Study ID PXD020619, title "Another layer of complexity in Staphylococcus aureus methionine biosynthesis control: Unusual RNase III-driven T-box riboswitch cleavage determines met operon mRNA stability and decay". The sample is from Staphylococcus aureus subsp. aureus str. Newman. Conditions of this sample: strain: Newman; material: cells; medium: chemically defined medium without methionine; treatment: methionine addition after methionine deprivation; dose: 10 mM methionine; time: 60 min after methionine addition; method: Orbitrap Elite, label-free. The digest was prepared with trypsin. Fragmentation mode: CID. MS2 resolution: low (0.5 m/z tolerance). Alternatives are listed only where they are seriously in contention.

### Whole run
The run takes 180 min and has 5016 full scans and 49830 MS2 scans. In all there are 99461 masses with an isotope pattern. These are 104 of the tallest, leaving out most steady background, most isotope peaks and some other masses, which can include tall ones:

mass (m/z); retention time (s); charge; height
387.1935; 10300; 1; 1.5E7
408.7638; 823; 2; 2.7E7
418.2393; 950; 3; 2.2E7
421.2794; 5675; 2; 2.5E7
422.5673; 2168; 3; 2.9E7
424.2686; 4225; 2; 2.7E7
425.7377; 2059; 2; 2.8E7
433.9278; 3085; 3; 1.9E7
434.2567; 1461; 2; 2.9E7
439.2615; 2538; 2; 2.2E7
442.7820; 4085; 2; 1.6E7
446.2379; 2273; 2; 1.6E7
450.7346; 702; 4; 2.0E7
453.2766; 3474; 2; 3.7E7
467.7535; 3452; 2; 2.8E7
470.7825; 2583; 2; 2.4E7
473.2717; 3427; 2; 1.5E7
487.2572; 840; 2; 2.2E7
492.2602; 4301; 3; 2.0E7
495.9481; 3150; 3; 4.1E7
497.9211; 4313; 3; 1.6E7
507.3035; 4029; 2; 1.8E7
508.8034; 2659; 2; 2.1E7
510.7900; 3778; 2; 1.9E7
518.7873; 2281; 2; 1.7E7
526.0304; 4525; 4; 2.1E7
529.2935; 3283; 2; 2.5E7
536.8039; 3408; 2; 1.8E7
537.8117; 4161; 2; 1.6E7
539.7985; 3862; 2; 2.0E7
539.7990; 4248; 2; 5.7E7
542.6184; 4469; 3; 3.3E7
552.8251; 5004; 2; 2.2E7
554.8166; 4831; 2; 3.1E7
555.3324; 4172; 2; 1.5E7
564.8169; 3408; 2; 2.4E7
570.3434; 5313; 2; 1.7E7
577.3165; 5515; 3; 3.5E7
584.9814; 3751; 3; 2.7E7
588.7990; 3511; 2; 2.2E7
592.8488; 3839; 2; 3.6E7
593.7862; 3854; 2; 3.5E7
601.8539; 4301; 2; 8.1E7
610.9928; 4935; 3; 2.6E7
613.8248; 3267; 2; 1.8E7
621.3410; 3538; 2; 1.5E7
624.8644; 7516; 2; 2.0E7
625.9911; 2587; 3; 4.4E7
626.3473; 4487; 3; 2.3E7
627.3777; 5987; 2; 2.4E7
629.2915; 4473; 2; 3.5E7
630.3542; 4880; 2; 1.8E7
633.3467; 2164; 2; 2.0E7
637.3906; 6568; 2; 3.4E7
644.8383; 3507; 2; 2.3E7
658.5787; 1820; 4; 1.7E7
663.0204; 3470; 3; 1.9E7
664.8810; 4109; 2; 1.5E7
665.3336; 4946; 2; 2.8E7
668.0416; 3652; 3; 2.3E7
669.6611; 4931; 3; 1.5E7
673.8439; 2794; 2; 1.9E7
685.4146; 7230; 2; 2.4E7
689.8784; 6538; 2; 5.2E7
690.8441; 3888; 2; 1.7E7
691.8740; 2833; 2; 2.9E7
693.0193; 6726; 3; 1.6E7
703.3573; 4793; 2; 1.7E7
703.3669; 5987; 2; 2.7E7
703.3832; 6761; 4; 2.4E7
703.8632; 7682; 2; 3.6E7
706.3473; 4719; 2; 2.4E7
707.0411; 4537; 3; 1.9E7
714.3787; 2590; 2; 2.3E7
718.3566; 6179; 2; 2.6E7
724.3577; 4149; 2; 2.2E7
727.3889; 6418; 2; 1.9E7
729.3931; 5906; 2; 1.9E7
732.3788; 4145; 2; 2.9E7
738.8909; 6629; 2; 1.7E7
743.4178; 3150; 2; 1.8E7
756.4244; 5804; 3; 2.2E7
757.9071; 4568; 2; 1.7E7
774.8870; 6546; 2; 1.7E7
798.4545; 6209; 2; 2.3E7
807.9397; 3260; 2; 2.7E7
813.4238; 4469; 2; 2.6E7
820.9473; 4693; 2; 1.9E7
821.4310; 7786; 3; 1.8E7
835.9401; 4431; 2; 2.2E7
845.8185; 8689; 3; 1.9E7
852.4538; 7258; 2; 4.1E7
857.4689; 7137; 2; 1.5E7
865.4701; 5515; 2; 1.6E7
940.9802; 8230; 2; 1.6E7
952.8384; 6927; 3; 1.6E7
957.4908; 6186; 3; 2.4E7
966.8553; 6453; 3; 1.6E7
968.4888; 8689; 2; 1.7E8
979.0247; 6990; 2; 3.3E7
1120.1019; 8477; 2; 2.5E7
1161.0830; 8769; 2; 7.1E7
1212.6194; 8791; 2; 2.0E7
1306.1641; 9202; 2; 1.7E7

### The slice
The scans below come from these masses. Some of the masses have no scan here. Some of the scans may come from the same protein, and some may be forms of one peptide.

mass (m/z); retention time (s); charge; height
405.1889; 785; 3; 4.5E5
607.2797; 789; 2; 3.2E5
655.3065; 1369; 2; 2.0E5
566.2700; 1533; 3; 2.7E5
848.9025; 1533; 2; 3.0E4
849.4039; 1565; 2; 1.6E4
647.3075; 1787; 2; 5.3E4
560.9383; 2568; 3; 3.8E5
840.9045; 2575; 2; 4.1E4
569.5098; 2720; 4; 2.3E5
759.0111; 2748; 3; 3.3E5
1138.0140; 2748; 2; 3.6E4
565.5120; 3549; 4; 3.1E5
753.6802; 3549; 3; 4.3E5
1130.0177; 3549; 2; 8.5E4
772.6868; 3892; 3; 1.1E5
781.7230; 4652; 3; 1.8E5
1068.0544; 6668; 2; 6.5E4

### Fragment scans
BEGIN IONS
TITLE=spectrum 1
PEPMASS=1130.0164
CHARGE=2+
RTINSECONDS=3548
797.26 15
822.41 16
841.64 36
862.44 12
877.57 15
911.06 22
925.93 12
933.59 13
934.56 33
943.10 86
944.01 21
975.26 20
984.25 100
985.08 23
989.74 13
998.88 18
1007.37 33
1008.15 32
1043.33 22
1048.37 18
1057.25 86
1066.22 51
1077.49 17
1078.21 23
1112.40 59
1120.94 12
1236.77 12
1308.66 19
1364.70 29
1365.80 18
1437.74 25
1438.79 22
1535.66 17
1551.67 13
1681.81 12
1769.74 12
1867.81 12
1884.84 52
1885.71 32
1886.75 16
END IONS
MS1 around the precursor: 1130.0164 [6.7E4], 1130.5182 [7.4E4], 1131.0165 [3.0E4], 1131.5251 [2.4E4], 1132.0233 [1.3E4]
Fragment ions:
y7: 822.41
y10 +REE: 1236.77
y11 +K: 1364.70
y14 +GME: 1681.81
y14^2: 841.64
y16^2 +GE: 934.56
y17^2 +V: 984.25
b11: 1308.66
b12 +E: 1437.74
b13 +N: 1551.67
b15 +FA: 1769.74
b16 +D: 1884.84
b16^2: 943.10
b17^2 +E: 1007.37
b18^2 +V: 1057.25
y8-18: 933.59
b8-18: 877.57
y16 or b16-17: 1867.81
precursor-18^2: 1120.94
y11 13C: 1365.80
b12 13C: 1438.79
b16 13C: 1885.71
Leading candidate: YEVGEGMEKREENFADEVK 99%
Source protein: Elongation factor Ts (tsf, P64054)

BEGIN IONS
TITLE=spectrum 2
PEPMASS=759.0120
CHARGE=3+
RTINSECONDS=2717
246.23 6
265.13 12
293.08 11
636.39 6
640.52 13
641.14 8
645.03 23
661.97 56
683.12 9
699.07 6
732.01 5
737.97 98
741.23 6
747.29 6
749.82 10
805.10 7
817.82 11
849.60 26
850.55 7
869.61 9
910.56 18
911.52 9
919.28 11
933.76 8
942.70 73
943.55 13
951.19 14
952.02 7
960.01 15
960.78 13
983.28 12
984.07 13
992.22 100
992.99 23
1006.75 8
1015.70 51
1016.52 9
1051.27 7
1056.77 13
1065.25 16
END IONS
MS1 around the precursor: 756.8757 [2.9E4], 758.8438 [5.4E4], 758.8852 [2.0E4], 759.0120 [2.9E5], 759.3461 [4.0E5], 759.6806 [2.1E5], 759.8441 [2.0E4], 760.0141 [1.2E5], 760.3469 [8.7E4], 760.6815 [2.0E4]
Against scan 1, the neutral mass is about 16.00 Da heavier. Moved by the same mass, divided by the ion's charge: scan 1's b16^2 to 951.19, b17^2 to 1015.70, b18^2 to 1065.25, y14^2 to 849.60, y16^2 to 942.70.
Fragment ions:
y2 +VK: 246.23
y11^2: 683.12
y12^2 +E: 747.29
y14^2 +GM[+15.9949]: 849.60
y16^2 +GE: 942.70
y17^2 +V: 992.22
y17^3: 661.97
y18^2 +E: 1056.77
b2 +YE: 293.08
b16^2: 951.19
b17^2 +E: 1015.70
b18^2 +V: 1065.25
a2: 265.13
Leading candidate: YEVGEGM[+15.9949]EKREENFADEVK 99%
Source protein: Elongation factor Ts (tsf, P64054)

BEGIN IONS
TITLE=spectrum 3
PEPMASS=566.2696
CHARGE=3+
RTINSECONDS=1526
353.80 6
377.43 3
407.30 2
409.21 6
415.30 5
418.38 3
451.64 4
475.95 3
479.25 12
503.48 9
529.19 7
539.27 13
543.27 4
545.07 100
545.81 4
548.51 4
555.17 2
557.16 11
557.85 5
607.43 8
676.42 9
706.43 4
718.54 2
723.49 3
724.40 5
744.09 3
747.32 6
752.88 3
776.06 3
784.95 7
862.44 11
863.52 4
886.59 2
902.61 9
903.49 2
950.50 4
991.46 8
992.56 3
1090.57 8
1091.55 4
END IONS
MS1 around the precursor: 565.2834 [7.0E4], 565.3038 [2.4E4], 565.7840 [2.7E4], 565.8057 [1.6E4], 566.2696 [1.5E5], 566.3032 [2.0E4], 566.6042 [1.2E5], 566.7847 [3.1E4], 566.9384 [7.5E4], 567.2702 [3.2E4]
Fragment ions:
y4: 479.25
y5 +K: 607.43
y6^2 +V: 353.80
y7^2 +E: 418.38
y8 +D: 950.50
y8^2: 475.95
b3 +REE: 415.30
b4 +N: 529.19
b5 +F: 676.42
b6 +A: 747.32
b7 +D: 862.44
b8 +E: 991.46
b9 +V: 1090.57
b9^2: 545.81
b13^2: 776.06
b7 13C: 863.52
b8 13C: 992.56
b9 13C: 1091.55
Leading candidate: REENFADEVKGQM[+15.9949]K 99%
Source protein: Elongation factor Ts (tsf, P64054)

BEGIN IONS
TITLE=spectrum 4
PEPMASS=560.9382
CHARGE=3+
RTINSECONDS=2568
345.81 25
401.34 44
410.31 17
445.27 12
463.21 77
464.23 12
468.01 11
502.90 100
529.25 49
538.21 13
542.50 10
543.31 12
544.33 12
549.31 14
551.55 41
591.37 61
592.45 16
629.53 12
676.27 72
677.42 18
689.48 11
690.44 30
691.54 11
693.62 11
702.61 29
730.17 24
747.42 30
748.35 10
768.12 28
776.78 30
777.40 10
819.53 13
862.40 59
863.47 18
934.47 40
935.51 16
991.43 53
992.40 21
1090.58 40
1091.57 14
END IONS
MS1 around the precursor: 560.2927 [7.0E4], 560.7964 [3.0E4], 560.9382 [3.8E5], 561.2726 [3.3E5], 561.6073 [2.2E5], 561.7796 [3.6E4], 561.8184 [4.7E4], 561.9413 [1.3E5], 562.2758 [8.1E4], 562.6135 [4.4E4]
Relative to scan 3, the neutral mass is about 15.99 Da lighter. Shared peaks include scan 3's b4, b5, b6, b7, b8 and b9. Moved by the same mass, divided by the ion's charge: that scan's b13^2 to 768.12, y4 to 463.21, y5 to 591.37, y6^2 to 345.81, y7^2 to 410.31.
Fragment ions:
y4: 463.21
y5 +K: 591.37
y6 +V: 690.44
y6^2: 345.81
y7 +E: 819.53
y7^2: 410.31
y8 +D: 934.47
y8^2: 468.01
b4: 529.25
b5 +F: 676.27
b6 +A: 747.42
b7 +D: 862.40
b8 +E: 991.43
b9 +V: 1090.58
b12^2 +KGQ: 702.61
b13^2 +M: 768.12
y4-18: 445.27
y12-18^2: 689.48
b11-18^2: 629.53
y4 13C: 464.23
y5 13C: 592.45
b5 13C: 677.42
y6 13C: 691.54
b6 13C: 748.35
b7 13C: 863.47
y8 13C: 935.51
b8 13C: 992.40
b9 13C: 1091.57
Leading candidate: REENFADEVKGQMK 99%
Source protein: Elongation factor Ts (tsf, P64054)

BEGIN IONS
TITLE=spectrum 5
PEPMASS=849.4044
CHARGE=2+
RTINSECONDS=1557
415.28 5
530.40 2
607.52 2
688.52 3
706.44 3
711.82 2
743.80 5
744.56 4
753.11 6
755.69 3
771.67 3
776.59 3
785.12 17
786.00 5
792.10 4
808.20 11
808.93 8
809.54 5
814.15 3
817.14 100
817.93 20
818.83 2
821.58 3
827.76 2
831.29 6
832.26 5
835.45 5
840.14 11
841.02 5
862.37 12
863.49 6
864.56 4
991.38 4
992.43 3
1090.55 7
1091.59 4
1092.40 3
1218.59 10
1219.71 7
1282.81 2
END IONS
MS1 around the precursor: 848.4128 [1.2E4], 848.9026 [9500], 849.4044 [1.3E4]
Fragment ions:
y6: 706.44
y7 +E: 835.45
b3 +REE: 415.28
b7: 862.37
b8 +E: 991.38
b9 +V: 1090.55
b10 +K: 1218.59
precursor-18^2: 840.14
b7 13C: 863.49
b8 13C: 992.43
b9 13C: 1091.59
b10 13C: 1219.71
Leading candidate: REENFADEVKGQM[+15.9949]K as its M+1 isotope 80%; or other 20%
Source protein: Elongation factor Ts (tsf, P64054), if the peptide is right

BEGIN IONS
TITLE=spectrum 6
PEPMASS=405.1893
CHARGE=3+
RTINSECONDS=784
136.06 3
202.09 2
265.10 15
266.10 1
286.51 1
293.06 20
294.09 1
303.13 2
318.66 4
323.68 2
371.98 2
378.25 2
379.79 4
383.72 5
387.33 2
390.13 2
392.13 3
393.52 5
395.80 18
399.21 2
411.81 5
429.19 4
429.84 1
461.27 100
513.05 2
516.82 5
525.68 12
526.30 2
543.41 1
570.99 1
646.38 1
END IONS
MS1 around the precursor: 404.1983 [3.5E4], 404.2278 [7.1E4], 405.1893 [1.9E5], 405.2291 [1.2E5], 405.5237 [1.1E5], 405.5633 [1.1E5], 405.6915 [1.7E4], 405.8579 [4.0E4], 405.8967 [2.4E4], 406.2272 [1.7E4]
Relative to scan 2, this peptide measures about 1061.47 Da lighter. Shared peaks include scan 2's b2. Moved by the same mass, divided by the ion's charge: scan 2's y16^2 to 411.81 (y7^2 here), y17^2 to 461.27 (y8^2 here), y18^2 to 525.68 (y9^2 here).
Fragment ions:
y2 +KR: 303.13
y7^2: 411.81
y8^2 +V: 461.27
y9^2 +E: 525.68
b2 +YE: 293.06
b3 +V: 392.13
y9-18^2: 516.82
a2: 265.10
Leading candidate: YEVGEGM[+15.9949]EKR 99%
Source protein: Elongation factor Ts (tsf, P64054)

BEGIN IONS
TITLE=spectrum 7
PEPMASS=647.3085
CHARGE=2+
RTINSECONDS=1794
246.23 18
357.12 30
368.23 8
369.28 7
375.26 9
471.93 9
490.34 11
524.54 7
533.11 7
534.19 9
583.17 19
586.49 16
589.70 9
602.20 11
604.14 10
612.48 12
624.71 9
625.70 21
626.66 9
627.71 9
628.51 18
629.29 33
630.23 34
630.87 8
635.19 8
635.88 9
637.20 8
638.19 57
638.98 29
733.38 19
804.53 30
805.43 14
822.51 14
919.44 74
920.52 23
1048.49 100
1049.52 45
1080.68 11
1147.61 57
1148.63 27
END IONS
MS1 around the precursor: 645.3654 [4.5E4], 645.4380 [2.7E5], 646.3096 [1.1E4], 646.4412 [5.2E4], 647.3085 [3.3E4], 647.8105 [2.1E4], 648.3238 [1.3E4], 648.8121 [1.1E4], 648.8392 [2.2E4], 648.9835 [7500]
Relative to scan 1, this peptide measures about 965.42 Da lighter. Recurring here: that scan's y7. Moved by the same mass: that scan's b13 to 586.49 (b4 here), b15 to 804.53 (b6 here), b16 to 919.44 (b7 here).
Fragment ions:
y2 +VK: 246.23
y3 +E: 375.26
y4 +D: 490.34
y7 +NFA: 822.51
y9 +EE: 1080.68
b4: 586.49
b5 +F: 733.38
b6 +A: 804.53
b7 +D: 919.44
b8 +E: 1048.49
b9 +V: 1147.61
precursor-18^2: 638.19
b7 13C: 920.52
b8 13C: 1049.52
b9 13C: 1148.63
Leading candidate: [+57.0215]-REENFADEVK 85%; or other 15%
Source protein: Elongation factor Ts (tsf, P64054)

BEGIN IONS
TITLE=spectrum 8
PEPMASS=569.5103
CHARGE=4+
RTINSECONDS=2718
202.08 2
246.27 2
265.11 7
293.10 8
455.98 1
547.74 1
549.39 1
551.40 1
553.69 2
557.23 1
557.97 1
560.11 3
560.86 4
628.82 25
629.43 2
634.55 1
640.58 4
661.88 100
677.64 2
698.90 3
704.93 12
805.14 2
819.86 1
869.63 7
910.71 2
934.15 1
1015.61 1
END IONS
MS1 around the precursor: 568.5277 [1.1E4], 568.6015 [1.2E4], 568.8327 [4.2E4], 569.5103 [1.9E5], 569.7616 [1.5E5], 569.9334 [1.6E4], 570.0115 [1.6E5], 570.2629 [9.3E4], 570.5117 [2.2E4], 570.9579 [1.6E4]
Fragment ions:
y16^3: 628.82
y17^3 +V: 661.88
y18^3 +E: 704.93
b2 +YE: 293.10
b5-18: 560.11
a2: 265.11
Leading candidate: YEVGEGM[+15.9949]EKREENFADEVK 90%
Source protein: Elongation factor Ts (tsf, P64054)

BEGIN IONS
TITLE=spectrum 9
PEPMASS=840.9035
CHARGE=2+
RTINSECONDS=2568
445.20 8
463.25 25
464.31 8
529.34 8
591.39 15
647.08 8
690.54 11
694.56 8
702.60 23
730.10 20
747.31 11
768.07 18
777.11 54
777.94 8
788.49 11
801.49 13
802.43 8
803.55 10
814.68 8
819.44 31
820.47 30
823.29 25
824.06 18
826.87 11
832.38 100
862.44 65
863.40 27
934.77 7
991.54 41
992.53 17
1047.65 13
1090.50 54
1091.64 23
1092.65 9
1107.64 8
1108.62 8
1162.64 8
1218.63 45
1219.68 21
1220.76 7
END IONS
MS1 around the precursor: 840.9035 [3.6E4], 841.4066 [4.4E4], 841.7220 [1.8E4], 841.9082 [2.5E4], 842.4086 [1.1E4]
Same neutral mass as scan 4, at another charge and at about the same time. The peaks in common include that scan's b8, b9, b12^2, b13^2, y4, y5, y6 and y7.
Fragment ions:
y4: 463.25
y5 +K: 591.39
y6 +V: 690.54
y7 +E: 819.44
b4: 529.34
b6 +FA: 747.31
b7 +D: 862.44
b8 +E: 991.54
b9 +V: 1090.50
b10 +K: 1218.63
b12^2 +GQ: 702.60
b13^2 +M: 768.07
y4-18: 445.20
y7-18: 801.49
precursor-18^2: 832.38
y4 13C: 464.31
b7 13C: 863.40
b8 13C: 992.53
b9 13C: 1091.64
b10 13C: 1219.68
Leading candidate: REENFADEVKGQMK 99%
Source protein: Elongation factor Ts (tsf, P64054)

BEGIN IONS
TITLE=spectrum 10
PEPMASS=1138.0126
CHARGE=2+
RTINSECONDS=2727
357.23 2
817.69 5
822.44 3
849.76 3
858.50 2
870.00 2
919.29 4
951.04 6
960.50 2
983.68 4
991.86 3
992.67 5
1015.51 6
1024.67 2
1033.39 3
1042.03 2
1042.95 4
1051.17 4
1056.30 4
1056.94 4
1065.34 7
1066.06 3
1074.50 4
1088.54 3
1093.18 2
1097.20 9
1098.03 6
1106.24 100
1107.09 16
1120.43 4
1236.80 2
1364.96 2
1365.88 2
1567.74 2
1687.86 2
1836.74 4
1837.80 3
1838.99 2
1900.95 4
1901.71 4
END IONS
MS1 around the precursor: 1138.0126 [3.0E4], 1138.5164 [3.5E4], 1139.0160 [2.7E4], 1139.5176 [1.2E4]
The same neutral mass as scan 2, at another charge and at about the same time. Recurring here: scan 2's b16^2, b17^2 and y17^2.
Fragment ions:
y7: 822.44
y17^2: 991.86
b13: 1567.74
b16 +FAD: 1900.95
b16^2: 951.04
b17^2 +E: 1015.51
y3-18: 357.23
Leading candidate: YEVGEGM[+15.9949]EKREENFADEVK 90%
Source protein: Elongation factor Ts (tsf, P64054)

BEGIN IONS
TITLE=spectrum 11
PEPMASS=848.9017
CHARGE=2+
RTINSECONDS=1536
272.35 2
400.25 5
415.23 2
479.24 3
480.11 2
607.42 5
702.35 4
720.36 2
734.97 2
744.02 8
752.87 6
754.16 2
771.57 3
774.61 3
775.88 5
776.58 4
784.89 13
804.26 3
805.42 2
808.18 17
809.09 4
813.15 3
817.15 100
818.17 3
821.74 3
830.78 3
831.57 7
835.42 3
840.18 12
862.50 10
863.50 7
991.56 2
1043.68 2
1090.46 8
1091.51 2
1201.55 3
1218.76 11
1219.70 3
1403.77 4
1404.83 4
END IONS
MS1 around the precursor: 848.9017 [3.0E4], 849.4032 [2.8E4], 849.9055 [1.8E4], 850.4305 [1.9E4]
Same neutral mass as scan 3, in a different charge state and at about the same time. Recurring here: that scan's b3, b7, b8, b9, y4 and y5.
Fragment ions:
y4: 479.24
y5 +K: 607.42
y7 +EV: 835.42
b3 +REE: 415.23
b7: 862.50
b8 +E: 991.56
b9 +V: 1090.46
b10 +K: 1218.76
b12 +GQ: 1403.77
b10-17: 1201.55
precursor-18^2: 840.18
b7 13C: 863.50
b9 13C: 1091.51
b10 13C: 1219.70
b12 13C: 1404.83
Leading candidate: REENFADEVKGQM[+15.9949]K 99%
Source protein: Elongation factor Ts (tsf, P64054)

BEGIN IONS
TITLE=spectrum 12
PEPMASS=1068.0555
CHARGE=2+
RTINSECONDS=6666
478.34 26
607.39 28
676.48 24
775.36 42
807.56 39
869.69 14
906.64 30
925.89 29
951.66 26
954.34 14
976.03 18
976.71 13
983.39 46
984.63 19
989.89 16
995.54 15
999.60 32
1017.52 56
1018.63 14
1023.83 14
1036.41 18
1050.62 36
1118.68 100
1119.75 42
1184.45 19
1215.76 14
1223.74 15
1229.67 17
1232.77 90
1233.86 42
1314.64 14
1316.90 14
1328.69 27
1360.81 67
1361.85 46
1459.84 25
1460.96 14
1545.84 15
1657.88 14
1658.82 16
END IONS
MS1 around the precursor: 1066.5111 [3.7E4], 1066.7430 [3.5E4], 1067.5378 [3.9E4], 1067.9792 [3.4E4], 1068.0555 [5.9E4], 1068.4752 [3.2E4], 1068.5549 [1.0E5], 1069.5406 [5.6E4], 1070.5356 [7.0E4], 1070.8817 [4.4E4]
Fragment ions:
y4: 478.34
y5 +E: 607.39
y7 +TV: 807.56
y8 +V: 906.64
y10 +PD: 1118.68
y11 +N: 1232.77
y12 +K: 1360.81
y13 +V: 1459.84
y16^2 +QDF: 925.89
y17^2 +D: 983.39
b6: 676.48
b7 +V: 775.36
b9 +KN: 1017.52
b11 +PD: 1229.67
b12 +V: 1328.69
b15 +TVE: 1657.88
y11-17: 1215.76
y18-18^2: 1023.83
b9-18: 999.60
b9 13C: 1018.63
y10 13C: 1119.75
y11 13C: 1233.86
y12 13C: 1361.85
y13 13C: 1460.96
b15 13C: 1658.82
Leading candidate: AVDQDFVKNPDVTVEAFLK 99%
Source protein: Elongation factor Ts (tsf, P64054)

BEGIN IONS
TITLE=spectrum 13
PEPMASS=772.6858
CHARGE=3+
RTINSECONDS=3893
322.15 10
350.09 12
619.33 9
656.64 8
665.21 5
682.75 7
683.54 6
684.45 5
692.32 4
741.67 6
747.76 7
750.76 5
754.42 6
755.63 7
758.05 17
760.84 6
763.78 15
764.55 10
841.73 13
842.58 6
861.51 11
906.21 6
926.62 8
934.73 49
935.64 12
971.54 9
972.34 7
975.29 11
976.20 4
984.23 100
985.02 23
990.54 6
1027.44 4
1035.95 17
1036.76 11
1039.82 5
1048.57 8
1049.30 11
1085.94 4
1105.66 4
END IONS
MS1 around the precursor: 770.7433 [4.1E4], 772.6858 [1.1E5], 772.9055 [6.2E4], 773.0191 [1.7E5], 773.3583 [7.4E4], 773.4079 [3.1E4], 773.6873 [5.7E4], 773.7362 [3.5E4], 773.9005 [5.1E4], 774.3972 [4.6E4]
Compared with scan 1, the neutral mass is about 57.02 Da heavier. The peaks in common include that scan's y14^2, y16^2 and y17^2. Moved by the same mass, divided by the ion's charge: scan 1's b16^2 to 971.54, b17^2 to 1035.95.
Fragment ions:
y11^2: 682.75
y14^2 +GME: 841.73
y15^2 +E: 906.21
y16^2 +G: 934.73
y17^2 +V: 984.23
y18^2 +E: 1048.57
b2 +[+57.0215]-YE: 350.09
b6: 692.32
b16^2: 971.54
b17^2 +E: 1035.95
a2: 322.15
Leading candidate: [+57.0215]-YEVGEGMEKREENFADEVK 80%; or other 20%
Source protein: Elongation factor Ts (tsf, P64054), if the peptide is right

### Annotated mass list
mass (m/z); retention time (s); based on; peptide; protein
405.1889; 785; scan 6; YEVGEGM[+15.9949]EKR; tsf
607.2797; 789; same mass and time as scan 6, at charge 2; YEVGEGM[+15.9949]EKR; tsf
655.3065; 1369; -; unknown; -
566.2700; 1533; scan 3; REENFADEVKGQM[+15.9949]K; tsf
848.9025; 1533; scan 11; REENFADEVKGQM[+15.9949]K; tsf
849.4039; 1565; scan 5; REENFADEVKGQM[+15.9949]K as its M+1 isotope (uncertain); tsf, if the peptide is right
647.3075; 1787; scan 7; [+57.0215]-REENFADEVK; tsf
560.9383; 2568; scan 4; REENFADEVKGQMK; tsf
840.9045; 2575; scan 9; REENFADEVKGQMK; tsf
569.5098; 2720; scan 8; YEVGEGM[+15.9949]EKREENFADEVK; tsf
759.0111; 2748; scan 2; YEVGEGM[+15.9949]EKREENFADEVK; tsf
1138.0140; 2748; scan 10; YEVGEGM[+15.9949]EKREENFADEVK; tsf
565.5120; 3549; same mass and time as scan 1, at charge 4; YEVGEGMEKREENFADEVK; tsf
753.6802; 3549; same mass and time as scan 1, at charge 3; YEVGEGMEKREENFADEVK; tsf
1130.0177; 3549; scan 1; YEVGEGMEKREENFADEVK; tsf
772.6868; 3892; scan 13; [+57.0215]-YEVGEGMEKREENFADEVK (uncertain); tsf, if the peptide is right
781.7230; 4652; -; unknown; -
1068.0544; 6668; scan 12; AVDQDFVKNPDVTVEAFLK; tsf

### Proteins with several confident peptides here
- Scans 1, 2, 3, 4, 6, 7, 8, 9, 10, 11 and 12: 5 peptides of Elongation factor Ts (tsf, P64054). These scans cover residues 241-259 and 271-293 of its 293 residues. Scans 5 and 13 may belong here too.